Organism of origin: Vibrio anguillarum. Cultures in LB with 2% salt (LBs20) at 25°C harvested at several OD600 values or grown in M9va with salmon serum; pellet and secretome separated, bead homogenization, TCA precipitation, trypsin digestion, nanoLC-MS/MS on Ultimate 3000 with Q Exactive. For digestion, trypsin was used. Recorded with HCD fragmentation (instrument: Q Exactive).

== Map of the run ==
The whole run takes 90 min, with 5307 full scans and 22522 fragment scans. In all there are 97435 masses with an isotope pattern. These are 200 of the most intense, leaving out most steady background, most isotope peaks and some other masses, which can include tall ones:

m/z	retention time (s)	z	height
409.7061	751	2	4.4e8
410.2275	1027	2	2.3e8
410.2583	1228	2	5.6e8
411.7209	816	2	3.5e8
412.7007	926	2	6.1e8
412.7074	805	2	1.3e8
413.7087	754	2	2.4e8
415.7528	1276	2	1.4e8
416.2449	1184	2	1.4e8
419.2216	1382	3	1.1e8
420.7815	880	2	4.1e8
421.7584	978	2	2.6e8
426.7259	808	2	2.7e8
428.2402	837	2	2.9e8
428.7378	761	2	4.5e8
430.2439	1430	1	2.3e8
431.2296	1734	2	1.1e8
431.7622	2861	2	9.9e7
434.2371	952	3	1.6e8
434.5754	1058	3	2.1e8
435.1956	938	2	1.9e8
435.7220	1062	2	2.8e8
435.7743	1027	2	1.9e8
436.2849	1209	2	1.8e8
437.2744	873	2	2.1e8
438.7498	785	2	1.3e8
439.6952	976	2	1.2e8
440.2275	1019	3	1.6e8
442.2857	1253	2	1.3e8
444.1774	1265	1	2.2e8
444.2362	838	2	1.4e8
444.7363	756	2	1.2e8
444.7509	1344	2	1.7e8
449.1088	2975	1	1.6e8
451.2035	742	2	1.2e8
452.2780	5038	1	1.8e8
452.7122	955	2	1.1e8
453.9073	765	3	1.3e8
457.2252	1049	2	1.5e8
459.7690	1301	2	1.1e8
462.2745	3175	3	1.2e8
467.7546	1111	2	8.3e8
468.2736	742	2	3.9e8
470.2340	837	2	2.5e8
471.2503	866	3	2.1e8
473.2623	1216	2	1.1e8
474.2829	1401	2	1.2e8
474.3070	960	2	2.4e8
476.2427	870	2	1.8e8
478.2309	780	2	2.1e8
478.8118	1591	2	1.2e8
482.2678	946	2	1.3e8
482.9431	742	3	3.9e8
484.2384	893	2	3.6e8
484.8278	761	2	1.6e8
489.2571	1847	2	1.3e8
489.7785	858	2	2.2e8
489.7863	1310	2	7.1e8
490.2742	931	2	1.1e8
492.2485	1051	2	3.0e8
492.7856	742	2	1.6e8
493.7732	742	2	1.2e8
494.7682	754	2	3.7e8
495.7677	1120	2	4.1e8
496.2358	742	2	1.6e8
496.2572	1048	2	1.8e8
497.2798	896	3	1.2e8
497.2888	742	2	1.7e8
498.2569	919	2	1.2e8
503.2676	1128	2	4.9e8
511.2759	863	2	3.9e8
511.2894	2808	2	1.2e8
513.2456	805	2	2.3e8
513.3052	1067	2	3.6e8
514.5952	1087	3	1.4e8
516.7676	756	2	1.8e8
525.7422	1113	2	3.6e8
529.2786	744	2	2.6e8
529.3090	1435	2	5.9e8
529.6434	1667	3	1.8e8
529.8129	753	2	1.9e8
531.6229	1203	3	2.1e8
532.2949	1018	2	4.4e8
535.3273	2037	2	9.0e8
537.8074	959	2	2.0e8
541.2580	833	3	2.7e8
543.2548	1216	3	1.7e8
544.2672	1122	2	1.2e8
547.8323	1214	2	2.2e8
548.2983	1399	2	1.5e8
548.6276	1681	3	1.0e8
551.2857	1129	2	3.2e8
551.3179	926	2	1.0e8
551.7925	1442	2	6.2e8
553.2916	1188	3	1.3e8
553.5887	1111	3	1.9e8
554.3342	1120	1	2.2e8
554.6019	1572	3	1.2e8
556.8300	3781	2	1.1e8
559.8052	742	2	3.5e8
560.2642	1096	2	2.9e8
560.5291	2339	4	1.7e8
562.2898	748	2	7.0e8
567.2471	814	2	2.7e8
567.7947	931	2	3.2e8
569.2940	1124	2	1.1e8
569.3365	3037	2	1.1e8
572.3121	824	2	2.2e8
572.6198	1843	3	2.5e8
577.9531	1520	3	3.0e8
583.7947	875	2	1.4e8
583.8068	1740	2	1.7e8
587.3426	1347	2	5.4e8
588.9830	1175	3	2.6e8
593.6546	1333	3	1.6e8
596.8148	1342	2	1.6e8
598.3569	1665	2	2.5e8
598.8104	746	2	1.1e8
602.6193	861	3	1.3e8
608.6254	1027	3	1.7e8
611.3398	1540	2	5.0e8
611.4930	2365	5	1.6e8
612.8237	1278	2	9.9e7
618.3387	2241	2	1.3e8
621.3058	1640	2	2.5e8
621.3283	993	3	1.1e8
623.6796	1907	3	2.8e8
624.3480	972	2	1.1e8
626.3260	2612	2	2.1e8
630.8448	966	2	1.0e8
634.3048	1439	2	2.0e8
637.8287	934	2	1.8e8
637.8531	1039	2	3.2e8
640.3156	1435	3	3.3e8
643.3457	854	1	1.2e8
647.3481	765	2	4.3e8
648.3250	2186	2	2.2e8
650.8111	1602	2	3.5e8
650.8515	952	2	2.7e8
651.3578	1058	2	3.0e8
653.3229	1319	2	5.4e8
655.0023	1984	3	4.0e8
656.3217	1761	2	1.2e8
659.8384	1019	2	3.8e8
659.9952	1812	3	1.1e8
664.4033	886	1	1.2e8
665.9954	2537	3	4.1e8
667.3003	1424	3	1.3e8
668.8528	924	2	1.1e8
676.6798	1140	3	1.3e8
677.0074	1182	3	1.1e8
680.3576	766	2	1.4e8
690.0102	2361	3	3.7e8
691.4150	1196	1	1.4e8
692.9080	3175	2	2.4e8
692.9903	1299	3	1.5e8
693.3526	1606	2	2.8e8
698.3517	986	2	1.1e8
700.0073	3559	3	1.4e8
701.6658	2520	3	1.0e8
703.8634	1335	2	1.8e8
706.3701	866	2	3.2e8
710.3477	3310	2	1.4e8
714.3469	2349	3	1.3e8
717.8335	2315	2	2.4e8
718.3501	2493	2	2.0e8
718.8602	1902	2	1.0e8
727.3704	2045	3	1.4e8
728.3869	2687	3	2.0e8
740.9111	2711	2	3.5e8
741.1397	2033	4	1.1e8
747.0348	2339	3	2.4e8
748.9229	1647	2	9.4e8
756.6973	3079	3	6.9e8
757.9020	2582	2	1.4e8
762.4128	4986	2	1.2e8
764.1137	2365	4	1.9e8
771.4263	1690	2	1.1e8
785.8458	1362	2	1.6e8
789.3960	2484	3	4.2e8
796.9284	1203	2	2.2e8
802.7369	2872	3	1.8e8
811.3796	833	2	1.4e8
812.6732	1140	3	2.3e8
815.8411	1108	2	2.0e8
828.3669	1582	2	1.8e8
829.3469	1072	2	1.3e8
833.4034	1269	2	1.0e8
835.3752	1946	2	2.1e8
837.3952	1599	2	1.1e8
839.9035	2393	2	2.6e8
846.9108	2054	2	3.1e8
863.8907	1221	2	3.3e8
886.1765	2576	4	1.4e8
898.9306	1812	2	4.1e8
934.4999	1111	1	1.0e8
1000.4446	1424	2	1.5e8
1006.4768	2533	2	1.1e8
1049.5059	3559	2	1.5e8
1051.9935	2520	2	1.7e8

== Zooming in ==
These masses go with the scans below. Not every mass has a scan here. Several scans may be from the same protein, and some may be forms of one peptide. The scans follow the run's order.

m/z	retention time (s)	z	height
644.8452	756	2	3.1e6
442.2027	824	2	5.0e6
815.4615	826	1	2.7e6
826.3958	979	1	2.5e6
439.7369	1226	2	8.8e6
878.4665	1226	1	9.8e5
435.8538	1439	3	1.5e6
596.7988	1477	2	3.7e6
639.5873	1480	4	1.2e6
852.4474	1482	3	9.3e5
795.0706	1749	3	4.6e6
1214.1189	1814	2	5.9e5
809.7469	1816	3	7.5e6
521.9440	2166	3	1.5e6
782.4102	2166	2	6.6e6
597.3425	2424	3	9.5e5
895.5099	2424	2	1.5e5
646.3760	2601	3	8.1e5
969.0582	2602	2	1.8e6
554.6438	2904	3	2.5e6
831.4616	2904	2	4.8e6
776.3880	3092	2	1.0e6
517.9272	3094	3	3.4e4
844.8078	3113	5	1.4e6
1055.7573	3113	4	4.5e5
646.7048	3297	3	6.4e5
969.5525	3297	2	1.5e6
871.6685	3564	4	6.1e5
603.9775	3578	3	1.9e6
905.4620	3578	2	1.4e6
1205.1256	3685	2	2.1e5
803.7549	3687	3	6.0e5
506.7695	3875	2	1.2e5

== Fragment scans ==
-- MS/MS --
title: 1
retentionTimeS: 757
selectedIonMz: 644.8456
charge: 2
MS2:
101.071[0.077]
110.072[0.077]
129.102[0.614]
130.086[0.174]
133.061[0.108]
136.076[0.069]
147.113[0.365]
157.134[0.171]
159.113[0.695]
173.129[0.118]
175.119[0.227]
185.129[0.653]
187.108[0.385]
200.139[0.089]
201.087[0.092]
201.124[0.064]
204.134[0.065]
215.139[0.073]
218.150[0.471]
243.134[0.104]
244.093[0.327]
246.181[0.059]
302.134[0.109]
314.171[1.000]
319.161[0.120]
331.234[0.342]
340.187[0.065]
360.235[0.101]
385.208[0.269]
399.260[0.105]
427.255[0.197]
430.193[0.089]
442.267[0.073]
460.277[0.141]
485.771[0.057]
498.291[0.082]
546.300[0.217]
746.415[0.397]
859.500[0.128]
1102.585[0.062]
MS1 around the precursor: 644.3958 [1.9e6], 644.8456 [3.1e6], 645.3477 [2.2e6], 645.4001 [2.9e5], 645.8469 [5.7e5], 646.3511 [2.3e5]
Hits:
#1 SVDQITVGEGKR: secure, 99%
Matched peaks: 101.071: immonium Q, 159.113: a2, 175.119: y1, 187.108: b2, 244.093: int GEG, 302.134: b3, 360.235: y3, 430.193: b4, 442.267: int QITV, 485.771: y9-NH3^2+, 546.300: y5, 746.415: y7, 859.500: y8, 1102.585: y10

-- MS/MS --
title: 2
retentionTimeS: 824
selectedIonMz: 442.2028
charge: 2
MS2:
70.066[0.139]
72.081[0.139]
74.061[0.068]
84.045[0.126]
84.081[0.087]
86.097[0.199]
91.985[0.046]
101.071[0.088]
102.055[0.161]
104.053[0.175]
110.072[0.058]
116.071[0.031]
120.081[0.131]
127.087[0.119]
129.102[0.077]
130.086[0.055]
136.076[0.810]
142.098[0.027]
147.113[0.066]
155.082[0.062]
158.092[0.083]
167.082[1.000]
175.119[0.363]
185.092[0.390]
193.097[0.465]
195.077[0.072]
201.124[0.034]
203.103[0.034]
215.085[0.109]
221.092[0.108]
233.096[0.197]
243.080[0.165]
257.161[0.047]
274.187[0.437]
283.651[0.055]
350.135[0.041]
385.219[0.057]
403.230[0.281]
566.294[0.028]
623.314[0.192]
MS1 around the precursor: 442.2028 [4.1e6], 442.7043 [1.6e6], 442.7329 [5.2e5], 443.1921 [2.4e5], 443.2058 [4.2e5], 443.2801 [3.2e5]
Hits:
#1 EMGYEVR: probable, 95%
Matched peaks: 72.081: immonium V, 84.045: immonium E-H2O, 102.055: a1, 104.053: immonium M, 136.076: immonium Y, 158.092: y1-NH3, 175.119: y1, 193.097: int GY-CO, 221.092: int GY, 233.096: a2, 243.080: b2-H2O, 257.161: y2-NH3, 274.187: y2, 283.651: y4^2+, 350.135: int GYE, 385.219: y3-H2O, 403.230: y3, 566.294: y4, 623.314: y5

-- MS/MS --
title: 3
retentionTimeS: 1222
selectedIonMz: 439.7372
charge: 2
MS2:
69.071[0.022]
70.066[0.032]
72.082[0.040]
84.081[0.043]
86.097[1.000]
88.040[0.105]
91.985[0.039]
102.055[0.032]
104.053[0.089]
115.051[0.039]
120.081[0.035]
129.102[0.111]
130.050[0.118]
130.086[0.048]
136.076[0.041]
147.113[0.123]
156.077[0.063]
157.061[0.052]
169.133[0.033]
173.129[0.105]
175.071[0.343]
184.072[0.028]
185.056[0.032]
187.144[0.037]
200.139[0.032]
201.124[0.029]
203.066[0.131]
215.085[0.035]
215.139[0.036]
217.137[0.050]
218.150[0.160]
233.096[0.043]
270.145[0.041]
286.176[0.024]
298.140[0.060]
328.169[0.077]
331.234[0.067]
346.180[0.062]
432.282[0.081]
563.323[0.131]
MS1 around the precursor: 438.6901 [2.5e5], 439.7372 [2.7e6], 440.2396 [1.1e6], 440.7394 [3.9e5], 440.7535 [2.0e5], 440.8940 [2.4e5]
Hits:
#1 DSIMTLAK: secure, 99%
Matched peaks: 84.081: immonium K-NH3, 86.097: immonium L/I, 88.040: a1, 104.053: immonium M, 129.102: y1-H2O, 130.086: y1-NH3, 147.113: y1, 175.071: a2, 185.056: b2-H2O, 187.144: int TL-CO, 200.139: y2-H2O, 201.124: y2-NH3, 203.066: b2, 215.085: int MT-H2O, 215.139: int TL, 218.150: y2, 233.096: int MT, 286.176: int TLA, 298.140: b3-H2O, 328.169: int IMT-H2O, 331.234: y3, 346.180: int IMT, 432.282: y4, 563.323: y5

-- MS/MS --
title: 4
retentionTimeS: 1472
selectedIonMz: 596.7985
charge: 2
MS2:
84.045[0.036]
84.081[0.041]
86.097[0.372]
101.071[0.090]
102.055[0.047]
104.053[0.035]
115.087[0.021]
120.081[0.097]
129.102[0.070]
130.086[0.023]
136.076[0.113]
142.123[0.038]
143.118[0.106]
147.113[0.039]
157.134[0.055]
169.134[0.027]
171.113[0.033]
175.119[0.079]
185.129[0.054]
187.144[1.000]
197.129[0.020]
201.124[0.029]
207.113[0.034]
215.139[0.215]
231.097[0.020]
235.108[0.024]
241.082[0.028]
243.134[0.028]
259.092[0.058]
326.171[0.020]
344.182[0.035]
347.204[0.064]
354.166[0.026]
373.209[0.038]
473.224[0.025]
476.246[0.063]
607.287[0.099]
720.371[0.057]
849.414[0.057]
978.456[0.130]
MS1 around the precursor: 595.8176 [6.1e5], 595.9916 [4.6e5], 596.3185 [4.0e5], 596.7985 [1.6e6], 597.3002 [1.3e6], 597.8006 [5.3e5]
Hits:
#1 TIEEIMEATR: secure, 99%
Matched peaks: 84.045: immonium E-H2O, 86.097: immonium L/I, 102.055: immonium E, 104.053: immonium M, 175.119: y1, 187.144: a2, 197.129: b2-H2O, 215.139: b2, 231.097: int EE-CO, 241.082: int EE-H2O, 243.134: int IE, 259.092: int EE, 326.171: b3-H2O, 344.182: b3, 347.204: y3, 473.224: b4, 476.246: y4, 607.287: y5, 720.371: y6, 849.414: y7, 978.456: y8

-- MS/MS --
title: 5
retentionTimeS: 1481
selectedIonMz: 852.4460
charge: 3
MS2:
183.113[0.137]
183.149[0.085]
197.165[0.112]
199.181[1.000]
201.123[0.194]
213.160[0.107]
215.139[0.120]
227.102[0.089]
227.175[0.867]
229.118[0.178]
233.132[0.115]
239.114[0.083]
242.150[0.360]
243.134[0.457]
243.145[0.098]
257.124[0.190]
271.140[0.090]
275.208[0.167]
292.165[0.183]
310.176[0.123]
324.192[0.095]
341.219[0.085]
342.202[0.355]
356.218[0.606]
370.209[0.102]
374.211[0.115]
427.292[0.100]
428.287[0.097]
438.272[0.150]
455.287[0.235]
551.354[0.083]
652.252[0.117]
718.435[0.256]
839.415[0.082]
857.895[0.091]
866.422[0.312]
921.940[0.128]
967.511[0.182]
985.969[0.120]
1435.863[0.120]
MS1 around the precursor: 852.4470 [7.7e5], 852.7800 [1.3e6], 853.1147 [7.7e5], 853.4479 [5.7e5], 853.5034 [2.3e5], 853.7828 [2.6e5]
Hits:
#1 ILEVLQQPEC(cam)QHISAEELYKK: probable, 90%
Matched peaks: 183.113: int IS-H2O, 199.181: a2, 201.123: int IS, 213.160: int VL, 215.139: int LE-CO, 227.102: int PE, 227.175: b2, 229.118: int EV, 242.150: int LQ, 243.134: int LE, 257.124: int QQ, 275.208: y2, 292.165: int YK, 324.192: int LEV-H2O, 341.219: int VLQ, 342.202: int LEV, 356.218: b3, 370.209: int LQQ, 427.292: a4, 438.272: y3, 455.287: b4, 551.354: y4, 652.252: int PEC(cam)QH, 866.422: y14^2+, 921.940: y15-NH3^2+, 967.511: y8, 985.969: y16-NH3^2+

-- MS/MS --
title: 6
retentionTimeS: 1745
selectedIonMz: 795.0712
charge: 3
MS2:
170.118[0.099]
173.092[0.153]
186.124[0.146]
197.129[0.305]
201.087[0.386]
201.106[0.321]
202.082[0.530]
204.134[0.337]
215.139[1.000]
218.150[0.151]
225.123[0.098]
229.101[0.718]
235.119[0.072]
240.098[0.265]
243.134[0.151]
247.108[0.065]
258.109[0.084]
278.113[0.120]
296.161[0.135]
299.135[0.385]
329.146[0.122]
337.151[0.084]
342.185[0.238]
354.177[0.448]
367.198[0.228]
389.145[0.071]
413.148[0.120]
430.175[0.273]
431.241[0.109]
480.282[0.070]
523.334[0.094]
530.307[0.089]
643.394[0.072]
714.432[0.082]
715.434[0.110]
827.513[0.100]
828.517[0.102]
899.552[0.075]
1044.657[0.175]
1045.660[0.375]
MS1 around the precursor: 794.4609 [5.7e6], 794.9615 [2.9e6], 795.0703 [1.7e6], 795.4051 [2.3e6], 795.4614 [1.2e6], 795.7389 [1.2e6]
Hits:
#1 EIAEQYNVQLTNHSLYLYGK: uncertain, 60%
Matched peaks: 186.124: y2-H2O, 204.134: y2, 215.139: a2, 225.123: b2-H2O, 243.134: b2, 296.161: b3-H2O, 329.146: int AEQ, 367.198: y3, 480.282: y4

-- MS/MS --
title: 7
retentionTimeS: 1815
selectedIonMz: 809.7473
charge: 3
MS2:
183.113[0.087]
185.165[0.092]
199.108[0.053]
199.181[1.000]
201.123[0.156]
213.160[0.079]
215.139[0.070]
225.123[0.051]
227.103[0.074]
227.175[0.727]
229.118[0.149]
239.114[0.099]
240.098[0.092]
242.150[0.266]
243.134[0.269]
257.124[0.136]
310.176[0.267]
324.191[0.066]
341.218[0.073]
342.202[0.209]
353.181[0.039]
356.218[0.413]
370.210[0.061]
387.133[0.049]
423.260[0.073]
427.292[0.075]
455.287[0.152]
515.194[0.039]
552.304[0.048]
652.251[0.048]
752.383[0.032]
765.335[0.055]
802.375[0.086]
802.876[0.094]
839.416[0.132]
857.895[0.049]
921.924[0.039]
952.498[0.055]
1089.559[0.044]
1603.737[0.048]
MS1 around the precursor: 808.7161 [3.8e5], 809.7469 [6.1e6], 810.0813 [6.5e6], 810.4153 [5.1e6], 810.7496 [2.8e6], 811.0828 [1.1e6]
Compared with scan 5, this peptide measures about 128.10 Da lighter. The peaks in common include scan 5's b2, b3 and b4. Shifted by that mass, divided by the ion's charge: that scan's y3 to 310.176 (y2 here), y4 to 423.260 (y3 here), y8 to 839.416 (y7 here), y14^2+ to 802.375 (y13^2+ here).
Hits:
#1 ILEVLQQPEC(cam)QHISAEELYK: secure, 99%
Matched peaks: 183.113: int IS-H2O, 185.165: int VL-CO, 199.108: int PE-CO, 199.181: a2, 201.123: int IS, 213.160: int VL, 215.139: int LE-CO, 225.123: int LE-H2O, 227.103: int PE, 227.175: b2, 229.118: int EV, 242.150: int LQ, 243.134: int LE, 257.124: int QQ, 310.176: y2, 324.191: int LEV-H2O, 341.218: int VLQ, 342.202: int LEV, 356.218: b3, 370.210: int LQQ, 387.133: int PEC(cam), 423.260: y3, 427.292: a4, 455.287: b4, 515.194: int QPEC(cam), 552.304: y4, 652.251: int PEC(cam)QH, 752.383: y6, 765.335: int PEC(cam)QHI, 802.375: y13^2+, 802.876: y13^2+ isotope, 839.416: y7, 857.895: y14-NH3^2+, 921.924: y15-NH3^2+, 952.498: y8, 1089.559: y9, 1603.737: y13

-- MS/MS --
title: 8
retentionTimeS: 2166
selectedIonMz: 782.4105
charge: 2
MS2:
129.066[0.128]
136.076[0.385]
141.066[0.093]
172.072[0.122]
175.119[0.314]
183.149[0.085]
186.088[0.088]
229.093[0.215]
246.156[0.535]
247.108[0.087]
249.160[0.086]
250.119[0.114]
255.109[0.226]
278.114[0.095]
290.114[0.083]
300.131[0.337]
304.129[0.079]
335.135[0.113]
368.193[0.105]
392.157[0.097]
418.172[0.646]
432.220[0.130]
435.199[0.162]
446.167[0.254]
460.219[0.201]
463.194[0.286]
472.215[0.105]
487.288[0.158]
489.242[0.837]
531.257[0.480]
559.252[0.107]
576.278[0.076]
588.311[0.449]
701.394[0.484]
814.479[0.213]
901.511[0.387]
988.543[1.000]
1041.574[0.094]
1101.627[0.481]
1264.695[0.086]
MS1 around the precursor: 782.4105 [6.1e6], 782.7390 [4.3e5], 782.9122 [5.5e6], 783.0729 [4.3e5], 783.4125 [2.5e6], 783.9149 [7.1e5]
Hits:
#1 AGGNYLSSLLVGGEAR: secure, 99%
Matched peaks: 129.066: b2, 136.076: immonium Y, 172.072: int GN, 175.119: y1, 186.088: b3, 229.093: int GGN, 246.156: y2, 250.119: int NY-CO, 278.114: int NY, 300.131: b4, 335.135: int GNY, 392.157: int GGNY, 432.220: y4, 435.199: a5, 446.167: b5-NH3, 463.194: b5, 472.215: y5-NH3, 489.242: y5, 559.252: b6-NH3, 576.278: b6, 588.311: y6, 701.394: y7, 814.479: y8, 901.511: y9, 988.543: y10, 1101.627: y11, 1264.695: y12

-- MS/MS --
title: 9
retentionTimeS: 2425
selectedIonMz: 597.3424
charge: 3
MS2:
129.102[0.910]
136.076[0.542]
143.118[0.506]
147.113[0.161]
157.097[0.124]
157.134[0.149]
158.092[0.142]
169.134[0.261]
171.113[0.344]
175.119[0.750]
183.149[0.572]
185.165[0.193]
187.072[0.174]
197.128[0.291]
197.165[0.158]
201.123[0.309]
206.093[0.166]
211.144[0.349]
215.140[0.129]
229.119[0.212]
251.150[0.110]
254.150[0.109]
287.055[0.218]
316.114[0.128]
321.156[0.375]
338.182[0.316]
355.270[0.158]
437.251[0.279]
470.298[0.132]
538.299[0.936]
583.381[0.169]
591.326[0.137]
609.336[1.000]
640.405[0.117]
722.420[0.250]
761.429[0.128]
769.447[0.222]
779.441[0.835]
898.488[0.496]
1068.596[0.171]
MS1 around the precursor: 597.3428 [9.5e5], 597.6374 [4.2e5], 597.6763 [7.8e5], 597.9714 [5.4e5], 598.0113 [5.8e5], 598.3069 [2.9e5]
Hits:
#1 KLIDLGEEIGLATVYR: secure, 99%
Matched peaks: 136.076: immonium Y, 143.118: int LG-CO, 158.092: y1-NH3, 169.134: b3-H2O^2+, 171.113: int LG, 175.119: y1, 187.072: int GE, 201.123: int TV, 229.119: int ID, 316.114: int GEE, 321.156: y2-NH3, 338.182: y2, 355.270: b3, 437.251: y3, 470.298: b4, 538.299: y4, 583.381: b5, 609.336: y5, 640.405: b6, 722.420: y6, 761.429: y7-H2O, 769.447: b7, 779.441: y7, 898.488: b8, 1068.596: b10

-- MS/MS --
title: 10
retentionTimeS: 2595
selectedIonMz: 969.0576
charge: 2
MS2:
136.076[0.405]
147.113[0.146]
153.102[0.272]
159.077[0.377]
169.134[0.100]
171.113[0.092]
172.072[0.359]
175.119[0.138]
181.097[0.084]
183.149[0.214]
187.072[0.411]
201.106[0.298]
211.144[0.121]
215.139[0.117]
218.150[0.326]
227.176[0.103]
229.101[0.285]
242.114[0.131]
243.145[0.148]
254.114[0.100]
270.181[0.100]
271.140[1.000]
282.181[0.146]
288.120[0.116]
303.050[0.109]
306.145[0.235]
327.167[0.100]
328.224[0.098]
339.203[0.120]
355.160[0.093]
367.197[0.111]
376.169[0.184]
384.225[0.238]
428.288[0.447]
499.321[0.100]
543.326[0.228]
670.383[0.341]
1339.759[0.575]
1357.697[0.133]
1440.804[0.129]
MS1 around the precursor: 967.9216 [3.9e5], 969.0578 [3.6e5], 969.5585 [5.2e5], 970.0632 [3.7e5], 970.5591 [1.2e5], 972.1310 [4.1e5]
Hits:
#1 NGVLLTPPTTSSILPGITR: probable, 90%
Matched peaks: 172.072: b2, 175.119: y1, 243.145: a3, 254.114: b3-NH3, 270.181: int GVL, 271.140: b3, 328.224: int LLT, 367.197: b4-NH3, 384.225: b4, 543.326: y5, 670.383: y13^2+, 1339.759: y13, 1440.804: y14

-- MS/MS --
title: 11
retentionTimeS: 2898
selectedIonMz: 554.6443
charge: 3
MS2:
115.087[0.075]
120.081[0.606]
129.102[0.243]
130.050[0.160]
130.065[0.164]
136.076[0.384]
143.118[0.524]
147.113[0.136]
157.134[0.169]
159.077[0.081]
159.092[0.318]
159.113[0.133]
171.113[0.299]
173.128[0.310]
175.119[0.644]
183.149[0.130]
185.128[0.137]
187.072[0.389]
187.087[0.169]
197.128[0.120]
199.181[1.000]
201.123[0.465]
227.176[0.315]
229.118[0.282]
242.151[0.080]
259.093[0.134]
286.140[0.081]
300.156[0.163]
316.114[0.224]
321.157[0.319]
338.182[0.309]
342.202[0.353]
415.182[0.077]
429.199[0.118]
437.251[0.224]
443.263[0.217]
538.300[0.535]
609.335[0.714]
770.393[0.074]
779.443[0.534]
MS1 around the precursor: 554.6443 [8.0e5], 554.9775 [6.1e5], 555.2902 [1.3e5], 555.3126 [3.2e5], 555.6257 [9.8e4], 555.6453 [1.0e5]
Relative to scan 9, the neutral mass is about 128.09 Da lighter. Shared peaks include that scan's y1, y2, y3, y4, y5 and y7. Shifted by that mass: that scan's b3 to 227.176 (b2 here), b4 to 342.202 (b3 here), b8 to 770.393 (b7 here).
Hits:
#1 LIDLGEEIGLATVYR: secure, 99%
Matched peaks: 136.076: immonium Y, 143.118: int LG-CO, 157.134: int LA-CO, 159.077: int GE-CO, 171.113: int LG, 173.128: int TV-CO, 175.119: y1, 185.128: int LA, 187.072: int GE, 199.181: a2, 201.123: int TV, 227.176: b2, 229.118: int ID, 242.151: int GLA, 259.093: int EE, 286.140: int DLG, 300.156: int LGE, 316.114: int GEE, 321.157: y2-NH3, 338.182: y2, 342.202: b3, 415.182: int DLGE, 429.199: int LGEE, 437.251: y3, 538.300: y4, 609.335: y5, 770.393: b7, 779.443: y7

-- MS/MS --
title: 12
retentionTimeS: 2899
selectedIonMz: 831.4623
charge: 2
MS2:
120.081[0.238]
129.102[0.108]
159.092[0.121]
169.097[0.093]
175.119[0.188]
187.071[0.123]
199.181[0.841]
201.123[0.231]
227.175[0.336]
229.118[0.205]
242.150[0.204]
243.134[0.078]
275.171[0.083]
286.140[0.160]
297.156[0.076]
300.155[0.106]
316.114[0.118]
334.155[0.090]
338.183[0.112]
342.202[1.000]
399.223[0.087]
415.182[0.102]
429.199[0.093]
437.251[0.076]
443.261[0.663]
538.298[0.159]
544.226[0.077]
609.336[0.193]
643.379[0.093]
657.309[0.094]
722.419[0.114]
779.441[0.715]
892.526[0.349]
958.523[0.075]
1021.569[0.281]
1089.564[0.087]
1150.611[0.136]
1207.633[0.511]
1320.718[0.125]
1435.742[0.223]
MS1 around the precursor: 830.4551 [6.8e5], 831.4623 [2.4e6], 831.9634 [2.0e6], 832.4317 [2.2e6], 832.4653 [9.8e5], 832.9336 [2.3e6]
The same neutral mass as scan 11, in a different charge state and at about the same time. Recurring here: that scan's b2, b3, y1, y2, y3, y4, y5 and y7.
Hits:
#1 LIDLGEEIGLATVYR: secure, 99%
Matched peaks: 175.119: y1, 187.071: int GE, 199.181: a2, 201.123: int TV, 227.175: b2, 229.118: int ID, 243.134: int EI, 286.140: int DLG, 300.155: int LGE, 316.114: int GEE, 338.183: y2, 342.202: b3, 399.223: int IDLG, 415.182: int DLGE, 429.199: int LGEE, 437.251: y3, 538.298: y4, 609.336: y5, 722.419: y6, 779.441: y7, 892.526: y8, 1021.569: y9, 1150.611: y10, 1207.633: y11, 1320.718: y12, 1435.742: y13
Apparently also in the isolation window: GAIFWMDSISIPAGAK [z=2] - 242.150: b3, 275.171: y3, 443.261: y5, 643.379: y7, 958.523: y10, 1089.564: y11

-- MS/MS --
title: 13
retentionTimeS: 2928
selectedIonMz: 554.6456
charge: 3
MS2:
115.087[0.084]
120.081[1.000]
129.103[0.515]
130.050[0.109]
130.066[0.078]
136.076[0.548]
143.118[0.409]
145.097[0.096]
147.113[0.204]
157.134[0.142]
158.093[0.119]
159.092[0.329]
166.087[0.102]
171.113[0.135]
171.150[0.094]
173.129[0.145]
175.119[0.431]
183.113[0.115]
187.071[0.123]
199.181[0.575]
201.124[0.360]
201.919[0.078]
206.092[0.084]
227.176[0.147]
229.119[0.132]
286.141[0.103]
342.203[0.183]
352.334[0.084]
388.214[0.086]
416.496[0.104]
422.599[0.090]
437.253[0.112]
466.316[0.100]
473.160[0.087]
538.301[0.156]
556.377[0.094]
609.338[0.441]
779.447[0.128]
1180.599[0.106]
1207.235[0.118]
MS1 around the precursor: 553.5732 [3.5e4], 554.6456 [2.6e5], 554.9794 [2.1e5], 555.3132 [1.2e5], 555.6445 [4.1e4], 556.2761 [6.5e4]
Same precursor as scan 11. Shared peaks include that scan's b2, b3, y1, y3, y4, y5 and y7.
Hits:
#1 LIDLGEEIGLATVYR: secure, 99%
Matched peaks: 136.076: immonium Y, 158.093: y1-NH3, 175.119: y1, 199.181: a2, 227.176: b2, 286.141: int DLG, 342.203: b3, 437.253: y3, 538.301: y4, 609.338: y5, 779.447: y7

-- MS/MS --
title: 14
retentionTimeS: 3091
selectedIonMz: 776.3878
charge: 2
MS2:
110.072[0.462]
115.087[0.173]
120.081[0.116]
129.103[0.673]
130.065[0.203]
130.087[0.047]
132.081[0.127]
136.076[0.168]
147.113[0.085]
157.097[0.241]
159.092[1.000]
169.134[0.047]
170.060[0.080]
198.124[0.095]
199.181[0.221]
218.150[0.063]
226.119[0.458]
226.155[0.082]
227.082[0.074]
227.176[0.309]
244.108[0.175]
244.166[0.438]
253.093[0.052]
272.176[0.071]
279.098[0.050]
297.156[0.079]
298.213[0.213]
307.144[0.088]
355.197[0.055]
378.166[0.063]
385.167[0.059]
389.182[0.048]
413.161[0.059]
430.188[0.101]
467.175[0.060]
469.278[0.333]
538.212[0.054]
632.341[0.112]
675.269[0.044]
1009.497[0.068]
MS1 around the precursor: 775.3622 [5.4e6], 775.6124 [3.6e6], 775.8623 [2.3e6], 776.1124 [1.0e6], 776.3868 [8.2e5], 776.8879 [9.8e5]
Hits:
#1 WGWLDYVYPQPK: secure, 99%
Matched peaks: 129.103: y1-H2O, 130.087: y1-NH3, 136.076: immonium Y, 147.113: y1, 159.092: immonium W, 226.155: y2-H2O, 244.108: b2, 244.166: y2, 355.197: y3-NH3, 378.166: int DYV, 389.182: int YPQ, 430.188: b3, 469.278: y4, 632.341: y5, 1009.497: y8

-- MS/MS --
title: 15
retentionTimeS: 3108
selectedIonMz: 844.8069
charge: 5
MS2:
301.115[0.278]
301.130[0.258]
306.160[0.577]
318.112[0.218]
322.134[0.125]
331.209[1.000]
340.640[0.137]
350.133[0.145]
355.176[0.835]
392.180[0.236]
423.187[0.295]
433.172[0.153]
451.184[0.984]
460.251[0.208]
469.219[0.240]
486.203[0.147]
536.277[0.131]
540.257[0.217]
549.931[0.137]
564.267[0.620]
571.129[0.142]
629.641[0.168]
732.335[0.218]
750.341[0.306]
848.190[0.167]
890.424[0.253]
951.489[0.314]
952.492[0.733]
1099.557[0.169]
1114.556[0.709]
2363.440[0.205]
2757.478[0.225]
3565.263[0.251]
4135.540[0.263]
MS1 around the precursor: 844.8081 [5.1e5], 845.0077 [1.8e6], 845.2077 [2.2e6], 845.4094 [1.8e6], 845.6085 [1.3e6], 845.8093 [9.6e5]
Hits:
#1 TADYIWFNGEMVPWANANVHVLTHAMHYGTSVFEGVR: uncertain, 60%
Matched peaks: 301.115: int NGE, 301.130: int HY, 318.112: int GEM, 331.209: y3, 350.133: int ADY, 355.176: int PWA, 392.180: int DYI, 423.187: a4, 433.172: b4-H2O, 451.184: b4, 460.251: y4, 469.219: int PWAN, 540.257: int PWANA, 564.267: b5, 732.335: b6-H2O, 750.341: b6, 951.489: y9, 1114.556: y10

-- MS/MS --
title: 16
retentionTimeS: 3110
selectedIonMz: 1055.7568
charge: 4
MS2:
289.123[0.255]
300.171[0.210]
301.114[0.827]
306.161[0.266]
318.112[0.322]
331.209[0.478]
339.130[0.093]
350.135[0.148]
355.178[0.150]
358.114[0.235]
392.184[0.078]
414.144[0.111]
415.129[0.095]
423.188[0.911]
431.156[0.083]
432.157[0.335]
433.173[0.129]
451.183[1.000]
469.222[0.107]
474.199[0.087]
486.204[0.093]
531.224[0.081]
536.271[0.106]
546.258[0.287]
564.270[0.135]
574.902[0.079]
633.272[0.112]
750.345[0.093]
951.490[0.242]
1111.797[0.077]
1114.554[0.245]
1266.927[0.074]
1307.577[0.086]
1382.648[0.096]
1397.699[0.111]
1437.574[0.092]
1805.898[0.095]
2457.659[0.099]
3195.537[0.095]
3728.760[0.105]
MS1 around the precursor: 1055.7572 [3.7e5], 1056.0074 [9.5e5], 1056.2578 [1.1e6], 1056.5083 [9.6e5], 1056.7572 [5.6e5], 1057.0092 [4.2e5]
Hits:
#1 TADYIWFNGEMVPWANANVHVLTHAMHYGTSVFEGVR: uncertain, 60%
Matched peaks: 301.114: int NGE, 318.112: int GEM, 331.209: y3, 350.135: int ADY, 355.178: int PWA, 392.184: int DYI, 423.188: a4, 432.157: int NGEM, 433.173: b4-H2O, 451.183: b4, 469.222: int PWAN, 536.271: a5, 546.258: b5-H2O, 564.270: b5, 750.345: b6, 951.490: y9, 1114.554: y10, 1382.648: y12

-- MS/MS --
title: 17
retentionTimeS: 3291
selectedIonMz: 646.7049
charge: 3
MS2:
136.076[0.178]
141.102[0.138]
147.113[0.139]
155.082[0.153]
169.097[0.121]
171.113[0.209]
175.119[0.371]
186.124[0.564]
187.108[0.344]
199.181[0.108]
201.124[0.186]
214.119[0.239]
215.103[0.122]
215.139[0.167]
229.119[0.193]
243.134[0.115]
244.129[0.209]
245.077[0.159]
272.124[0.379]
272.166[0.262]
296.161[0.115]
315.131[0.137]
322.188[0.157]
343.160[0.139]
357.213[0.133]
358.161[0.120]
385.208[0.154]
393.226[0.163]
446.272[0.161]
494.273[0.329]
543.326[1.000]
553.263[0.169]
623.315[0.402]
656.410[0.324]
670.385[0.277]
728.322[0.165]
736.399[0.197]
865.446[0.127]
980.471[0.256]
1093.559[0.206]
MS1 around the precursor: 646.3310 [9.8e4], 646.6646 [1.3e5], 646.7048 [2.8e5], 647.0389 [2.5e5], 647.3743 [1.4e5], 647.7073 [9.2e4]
Relative to scan 10, this peptide measures about 0.99 Da heavier. Recurring here: that scan's y1, y5 and y13^2+. Moved by the same mass: scan 10's b3 to 272.124, b4 to 385.208.
Hits:
#1 N(deam)GVLLTPPTTSSILPGITR: probable, 85%
Matched peaks: 155.082: int PG, 171.113: int GI, 175.119: y1, 186.124: y3-H2O^2+, 201.124: int SI, 215.139: int LT, 244.129: a3, 272.124: b3, 272.166: y5^2+, 296.161: int TPP, 357.213: a4, 385.208: b4, 446.272: y4, 543.326: y5, 656.410: y6, 670.385: y13^2+

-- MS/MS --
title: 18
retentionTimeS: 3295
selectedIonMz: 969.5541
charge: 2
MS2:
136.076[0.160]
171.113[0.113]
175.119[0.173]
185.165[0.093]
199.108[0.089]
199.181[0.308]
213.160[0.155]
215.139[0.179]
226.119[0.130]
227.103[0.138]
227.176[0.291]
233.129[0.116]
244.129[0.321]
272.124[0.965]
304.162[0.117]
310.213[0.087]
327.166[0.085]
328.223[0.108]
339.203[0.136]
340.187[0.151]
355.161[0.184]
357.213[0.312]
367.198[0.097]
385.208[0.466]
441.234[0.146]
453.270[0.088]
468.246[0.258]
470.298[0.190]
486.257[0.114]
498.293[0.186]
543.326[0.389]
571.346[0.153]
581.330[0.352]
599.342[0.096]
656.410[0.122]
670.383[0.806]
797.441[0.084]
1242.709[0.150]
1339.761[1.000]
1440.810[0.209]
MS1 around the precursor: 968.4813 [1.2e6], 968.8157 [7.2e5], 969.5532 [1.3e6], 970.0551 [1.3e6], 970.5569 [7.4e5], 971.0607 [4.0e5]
Same neutral mass as scan 17, at another charge and at about the same time. Shared peaks include that scan's b3, b4, y1, y5, y6 and y13^2+.
Hits:
#1 N(deam)GVLLTPPTTSSILPGITR: probable, 90%
Matched peaks: 171.113: int GI, 175.119: y1, 185.165: int VL-CO, 199.108: int TP, 199.181: int LL-CO, 213.160: int VL, 215.139: int LT, 227.176: int LL, 244.129: a3, 272.124: b3, 310.213: int LLT-H2O, 328.223: int LLT, 357.213: a4, 367.198: b4-H2O, 385.208: b4, 470.298: a5, 498.293: b5, 543.326: y5, 571.346: a6, 581.330: b6-H2O, 599.342: b6, 656.410: y6, 670.383: y13^2+, 1242.709: y12, 1339.761: y13, 1440.810: y14

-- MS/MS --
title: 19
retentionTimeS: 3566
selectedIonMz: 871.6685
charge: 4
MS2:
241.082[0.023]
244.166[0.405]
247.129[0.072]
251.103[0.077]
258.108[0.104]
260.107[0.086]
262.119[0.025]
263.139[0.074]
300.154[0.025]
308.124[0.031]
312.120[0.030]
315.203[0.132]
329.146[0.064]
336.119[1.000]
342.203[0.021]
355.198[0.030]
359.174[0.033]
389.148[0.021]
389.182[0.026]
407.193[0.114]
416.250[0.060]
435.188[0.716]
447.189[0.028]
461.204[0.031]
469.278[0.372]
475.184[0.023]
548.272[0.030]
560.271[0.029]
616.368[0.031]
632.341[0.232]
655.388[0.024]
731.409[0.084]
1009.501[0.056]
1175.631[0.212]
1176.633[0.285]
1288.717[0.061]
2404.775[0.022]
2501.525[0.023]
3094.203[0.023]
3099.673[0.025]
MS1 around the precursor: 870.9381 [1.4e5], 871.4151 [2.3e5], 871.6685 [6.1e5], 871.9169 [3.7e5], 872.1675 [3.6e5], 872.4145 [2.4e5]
Hits:
#1 VMQEAYFGLFNGTTEDKWGWLDYVYPQPK isolated at M+1: uncertain, 50%
#2 VMQEAYFGLFN(deam)GTTEDKWGWLDYVYPQPK: outside chance, 10%
Deamidation and a 13C precursor both add about 1 Da.
Matched peaks for the leading candidate: 244.166: y2, 329.146: int QEA, 355.198: y3-NH3, 359.174: b3, 389.148: int MQE, 389.182: int YPQ, 469.278: y4, 632.341: y5, 731.409: y6, 1009.501: y8

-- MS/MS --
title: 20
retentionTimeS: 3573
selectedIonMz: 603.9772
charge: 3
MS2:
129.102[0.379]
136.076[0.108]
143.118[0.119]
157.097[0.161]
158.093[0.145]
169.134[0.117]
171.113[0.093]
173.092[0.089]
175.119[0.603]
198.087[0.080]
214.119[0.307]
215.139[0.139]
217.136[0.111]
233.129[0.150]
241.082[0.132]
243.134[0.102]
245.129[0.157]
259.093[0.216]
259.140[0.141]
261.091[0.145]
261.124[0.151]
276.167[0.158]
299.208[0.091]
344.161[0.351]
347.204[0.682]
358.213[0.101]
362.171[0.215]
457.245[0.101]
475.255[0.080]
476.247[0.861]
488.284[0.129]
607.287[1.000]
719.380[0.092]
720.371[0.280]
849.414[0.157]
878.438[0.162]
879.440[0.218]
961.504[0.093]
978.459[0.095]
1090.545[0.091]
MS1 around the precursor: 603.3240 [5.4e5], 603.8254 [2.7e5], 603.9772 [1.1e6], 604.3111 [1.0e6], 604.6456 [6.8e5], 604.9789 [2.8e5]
Against scan 4, this peptide measures about 617.33 Da heavier. Recurring here: scan 4's y1, y3, y4, y5, y6, y7 and y8. Moved by the same mass: scan 4's b3 to 961.504 (b8 here), b4 to 1090.545 (b9 here).
Hits:
#1 FPIPYTIEEIMEATR: secure, 99%
Matched peaks: 136.076: immonium Y, 158.093: y1-NH3, 173.092: int AT, 175.119: y1, 215.139: int TI, 217.136: a2, 233.129: int PY-CO, 241.082: int EE-H2O, 243.134: int IE, 245.129: b2, 259.093: int EE, 259.140: y2-NH3, 261.091: int ME, 261.124: int PY, 276.167: y2, 344.161: int PYT-H2O, 347.204: y3, 358.213: b3, 362.171: int PYT, 475.255: int IPYT, 476.247: y4, 607.287: y5, 719.380: b6, 720.371: y6, 849.414: y7, 961.504: b8, 978.459: y8, 1090.545: b9

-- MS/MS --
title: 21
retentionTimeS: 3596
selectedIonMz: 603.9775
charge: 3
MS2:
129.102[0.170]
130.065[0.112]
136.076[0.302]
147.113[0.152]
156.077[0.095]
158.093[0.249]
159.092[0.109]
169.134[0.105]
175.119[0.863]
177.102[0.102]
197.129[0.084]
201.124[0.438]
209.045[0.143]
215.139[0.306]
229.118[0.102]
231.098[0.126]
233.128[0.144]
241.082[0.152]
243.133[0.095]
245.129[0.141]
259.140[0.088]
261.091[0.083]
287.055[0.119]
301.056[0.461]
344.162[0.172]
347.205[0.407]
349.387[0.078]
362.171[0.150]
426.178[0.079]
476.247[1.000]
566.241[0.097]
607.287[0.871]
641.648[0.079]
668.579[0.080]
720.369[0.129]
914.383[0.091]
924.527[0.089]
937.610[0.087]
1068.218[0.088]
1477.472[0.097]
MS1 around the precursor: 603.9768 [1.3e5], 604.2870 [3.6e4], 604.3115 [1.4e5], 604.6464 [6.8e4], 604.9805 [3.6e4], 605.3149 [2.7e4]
Same precursor as scan 20 and at about the same time. Shared peaks include scan 20's b2, y1, y3, y4, y5 and y6.
Hits:
#1 FPIPYTIEEIMEATR: probable, 90%
Matched peaks: 136.076: immonium Y, 158.093: y1-NH3, 175.119: y1, 197.129: int TI-H2O, 215.139: int TI, 243.133: int IE, 245.129: b2, 259.140: y2-NH3, 261.091: int ME, 344.162: int PYT-H2O, 347.205: y3, 362.171: int PYT, 476.247: y4, 607.287: y5, 720.369: y6

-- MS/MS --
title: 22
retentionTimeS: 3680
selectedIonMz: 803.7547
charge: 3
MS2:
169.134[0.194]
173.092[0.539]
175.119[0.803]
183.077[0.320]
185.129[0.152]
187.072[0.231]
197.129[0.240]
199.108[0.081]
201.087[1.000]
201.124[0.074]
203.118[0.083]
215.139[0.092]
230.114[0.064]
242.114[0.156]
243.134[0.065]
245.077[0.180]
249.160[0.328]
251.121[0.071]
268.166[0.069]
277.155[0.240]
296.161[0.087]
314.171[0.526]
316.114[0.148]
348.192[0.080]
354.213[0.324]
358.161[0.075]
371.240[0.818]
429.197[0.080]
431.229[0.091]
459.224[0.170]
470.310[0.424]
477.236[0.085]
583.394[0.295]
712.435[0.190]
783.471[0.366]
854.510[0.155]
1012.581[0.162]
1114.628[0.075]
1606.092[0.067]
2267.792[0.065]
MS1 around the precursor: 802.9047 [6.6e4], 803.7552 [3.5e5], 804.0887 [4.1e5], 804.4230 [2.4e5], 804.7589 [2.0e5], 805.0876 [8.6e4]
Hits:
#1 EALYLADEIFMTGTAAEIVPVR: secure, 99%
Matched peaks: 169.134: int VP-CO, 173.092: a2, 175.119: y1, 183.077: b2-H2O, 185.129: int AL, 187.072: int AD, 197.129: int VP, 201.087: b2, 215.139: int EI-CO, 230.114: int GTA, 243.134: int EI, 245.077: int DE, 249.160: int LY-CO, 277.155: int LY, 296.161: b3-H2O, 314.171: b3, 316.114: int ADE, 348.192: int ALY, 354.213: y3-NH3, 358.161: int DEI, 371.240: y3, 429.197: int LADE, 459.224: b4-H2O, 470.310: y4, 477.236: b4, 583.394: y5, 712.435: y6, 783.471: y7, 854.510: y8, 1012.581: y10

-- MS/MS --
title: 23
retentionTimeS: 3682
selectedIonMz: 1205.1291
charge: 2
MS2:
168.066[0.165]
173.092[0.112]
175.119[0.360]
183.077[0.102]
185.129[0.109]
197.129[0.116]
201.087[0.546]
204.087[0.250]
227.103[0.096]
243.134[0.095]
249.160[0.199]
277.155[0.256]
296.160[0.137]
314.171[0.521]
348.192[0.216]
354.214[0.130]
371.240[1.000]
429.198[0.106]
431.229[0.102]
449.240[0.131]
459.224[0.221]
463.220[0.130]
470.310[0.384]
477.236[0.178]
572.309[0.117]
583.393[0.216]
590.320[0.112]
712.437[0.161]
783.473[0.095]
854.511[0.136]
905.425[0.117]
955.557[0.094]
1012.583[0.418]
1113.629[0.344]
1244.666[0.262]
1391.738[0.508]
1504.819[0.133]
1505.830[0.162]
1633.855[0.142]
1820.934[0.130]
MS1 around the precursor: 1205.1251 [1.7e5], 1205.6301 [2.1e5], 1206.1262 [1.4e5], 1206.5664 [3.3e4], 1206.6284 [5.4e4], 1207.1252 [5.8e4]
Same neutral mass as scan 22, at another charge and at about the same time. Recurring here: that scan's y1, y3, y4, y5, y6, y7, y8 and y10.
Hits:
#1 EALYLADEIFMTGTAAEIVPVR: secure, 99%
Matched peaks: 173.092: a2, 175.119: y1, 183.077: b2-H2O, 185.129: int AL, 197.129: int VP, 201.087: b2, 243.134: int EI, 249.160: int LY-CO, 277.155: int LY, 296.160: b3-H2O, 314.171: b3, 348.192: int ALY, 354.214: y3-NH3, 371.240: y3, 429.198: int LADE, 449.240: a4, 459.224: b4-H2O, 463.220: int YLAD, 470.310: y4, 477.236: b4, 572.309: b5-H2O, 583.393: y5, 590.320: b5, 712.437: y6, 783.473: y7, 854.511: y8, 905.425: b8, 955.557: y9, 1012.583: y10, 1113.629: y11, 1244.666: y12, 1391.738: y13, 1504.819: y14, 1505.830: y14 isotope, 1633.855: y15

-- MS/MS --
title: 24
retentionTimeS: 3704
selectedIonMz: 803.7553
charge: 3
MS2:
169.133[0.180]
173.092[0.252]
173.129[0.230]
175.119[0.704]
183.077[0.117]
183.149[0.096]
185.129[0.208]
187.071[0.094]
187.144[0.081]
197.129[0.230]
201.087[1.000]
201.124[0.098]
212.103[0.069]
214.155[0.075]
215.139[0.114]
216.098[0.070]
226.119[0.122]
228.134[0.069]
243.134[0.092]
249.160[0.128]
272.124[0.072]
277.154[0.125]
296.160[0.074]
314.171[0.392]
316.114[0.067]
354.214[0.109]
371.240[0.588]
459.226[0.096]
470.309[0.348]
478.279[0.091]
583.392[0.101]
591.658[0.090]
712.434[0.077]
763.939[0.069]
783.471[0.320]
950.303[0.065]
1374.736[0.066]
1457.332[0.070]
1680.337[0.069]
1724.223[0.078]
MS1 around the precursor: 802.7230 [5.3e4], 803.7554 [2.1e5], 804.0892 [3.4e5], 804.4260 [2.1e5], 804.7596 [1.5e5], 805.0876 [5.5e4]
Same neutral mass as scan 23, at another charge and at about the same time. The peaks in common include that scan's b2, b3, y1, y3, y4, y5, y6 and y7.
Hits:
#1 EALYLADEIFMTGTAAEIVPVR: probable, 90%
Matched peaks: 169.133: int VP-CO, 173.092: a2, 175.119: y1, 183.077: b2-H2O, 185.129: int AL, 187.071: int AD, 197.129: int VP, 201.087: b2, 215.139: int EI-CO, 243.134: int EI, 249.160: int LY-CO, 272.124: int AAE, 277.154: int LY, 296.160: b3-H2O, 314.171: b3, 316.114: int ADE, 354.214: y3-NH3, 371.240: y3, 459.226: b4-H2O, 470.309: y4, 478.279: y9^2+, 583.392: y5, 712.434: y6, 783.471: y7

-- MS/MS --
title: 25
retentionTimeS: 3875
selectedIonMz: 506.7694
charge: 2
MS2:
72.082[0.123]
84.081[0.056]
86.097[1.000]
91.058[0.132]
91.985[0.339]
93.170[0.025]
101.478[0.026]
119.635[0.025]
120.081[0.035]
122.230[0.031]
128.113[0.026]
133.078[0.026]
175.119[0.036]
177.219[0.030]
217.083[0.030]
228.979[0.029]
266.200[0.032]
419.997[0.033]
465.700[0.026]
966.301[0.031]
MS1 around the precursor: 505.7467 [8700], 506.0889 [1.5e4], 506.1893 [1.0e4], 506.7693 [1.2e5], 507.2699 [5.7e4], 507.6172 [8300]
Hits: no reliable match

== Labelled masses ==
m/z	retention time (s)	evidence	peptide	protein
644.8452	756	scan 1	SVDQITVGEGKR	ilvE
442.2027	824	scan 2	EMGYEVR	ilvE
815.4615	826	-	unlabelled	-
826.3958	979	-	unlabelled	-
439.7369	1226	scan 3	DSIMTLAK	ilvE
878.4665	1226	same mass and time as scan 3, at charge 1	DSIMTLAK	ilvE
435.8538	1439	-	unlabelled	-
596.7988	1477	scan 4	TIEEIMEATR	ilvE
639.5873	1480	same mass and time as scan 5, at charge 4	ILEVLQQPEC(cam)QHISAEELYKK	fur
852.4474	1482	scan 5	ILEVLQQPEC(cam)QHISAEELYKK	fur
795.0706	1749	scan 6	EIAEQYNVQLTNHSLYLYGK (uncertain)	fur, if the peptide is right
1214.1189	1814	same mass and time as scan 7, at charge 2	ILEVLQQPEC(cam)QHISAEELYK	fur
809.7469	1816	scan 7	ILEVLQQPEC(cam)QHISAEELYK	fur
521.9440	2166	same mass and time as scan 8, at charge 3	AGGNYLSSLLVGGEAR	ilvE
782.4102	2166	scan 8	AGGNYLSSLLVGGEAR	ilvE
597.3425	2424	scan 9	KLIDLGEEIGLATVYR	fur
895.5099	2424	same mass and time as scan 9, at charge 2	KLIDLGEEIGLATVYR	fur
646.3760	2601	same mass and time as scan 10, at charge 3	NGVLLTPPTTSSILPGITR	ilvE
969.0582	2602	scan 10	NGVLLTPPTTSSILPGITR	ilvE
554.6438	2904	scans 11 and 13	LIDLGEEIGLATVYR	fur
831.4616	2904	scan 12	LIDLGEEIGLATVYR	fur
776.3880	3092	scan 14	WGWLDYVYPQPK	ilvE
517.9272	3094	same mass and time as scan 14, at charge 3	WGWLDYVYPQPK	ilvE
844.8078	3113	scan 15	TADYIWFNGEMVPWANANVHVLTHAMHYGTSVFEGVR (uncertain)	ilvE, if the peptide is right
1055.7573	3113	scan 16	TADYIWFNGEMVPWANANVHVLTHAMHYGTSVFEGVR (uncertain)	ilvE, if the peptide is right
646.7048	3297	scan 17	N(deam)GVLLTPPTTSSILPGITR	ilvE
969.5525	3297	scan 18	N(deam)GVLLTPPTTSSILPGITR	ilvE
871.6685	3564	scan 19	VMQEAYFGLFNGTTEDKWGWLDYVYPQPK isolated at M+1 (uncertain)	ilvE, if the peptide is right
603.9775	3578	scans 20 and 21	FPIPYTIEEIMEATR	ilvE
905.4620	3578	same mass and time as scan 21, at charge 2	FPIPYTIEEIMEATR	ilvE
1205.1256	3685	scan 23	EALYLADEIFMTGTAAEIVPVR	ilvE
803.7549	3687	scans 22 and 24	EALYLADEIFMTGTAAEIVPVR	ilvE
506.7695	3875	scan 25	unlabelled	-

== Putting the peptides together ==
- Scans 1, 2, 3, 4, 8, 10, 14, 17, 18, 20, 21, 22, 23 and 24: 9 peptides of Branched-chain-amino-acid aminotransferase (ilvE, A0A191W0H2). These scans cover residues 70-84, 161-176, 205-238, 245-278 and 301-312 of its 312 residues. Scans 15, 16 and 19 may belong here too.
- Scans 5, 7, 9, 11, 12 and 13: 4 peptides of Ferric uptake regulation protein (fur, A0A289GDQ0). These scans cover residues 22-57 of its 149 residues. Scan 6 may belong here too.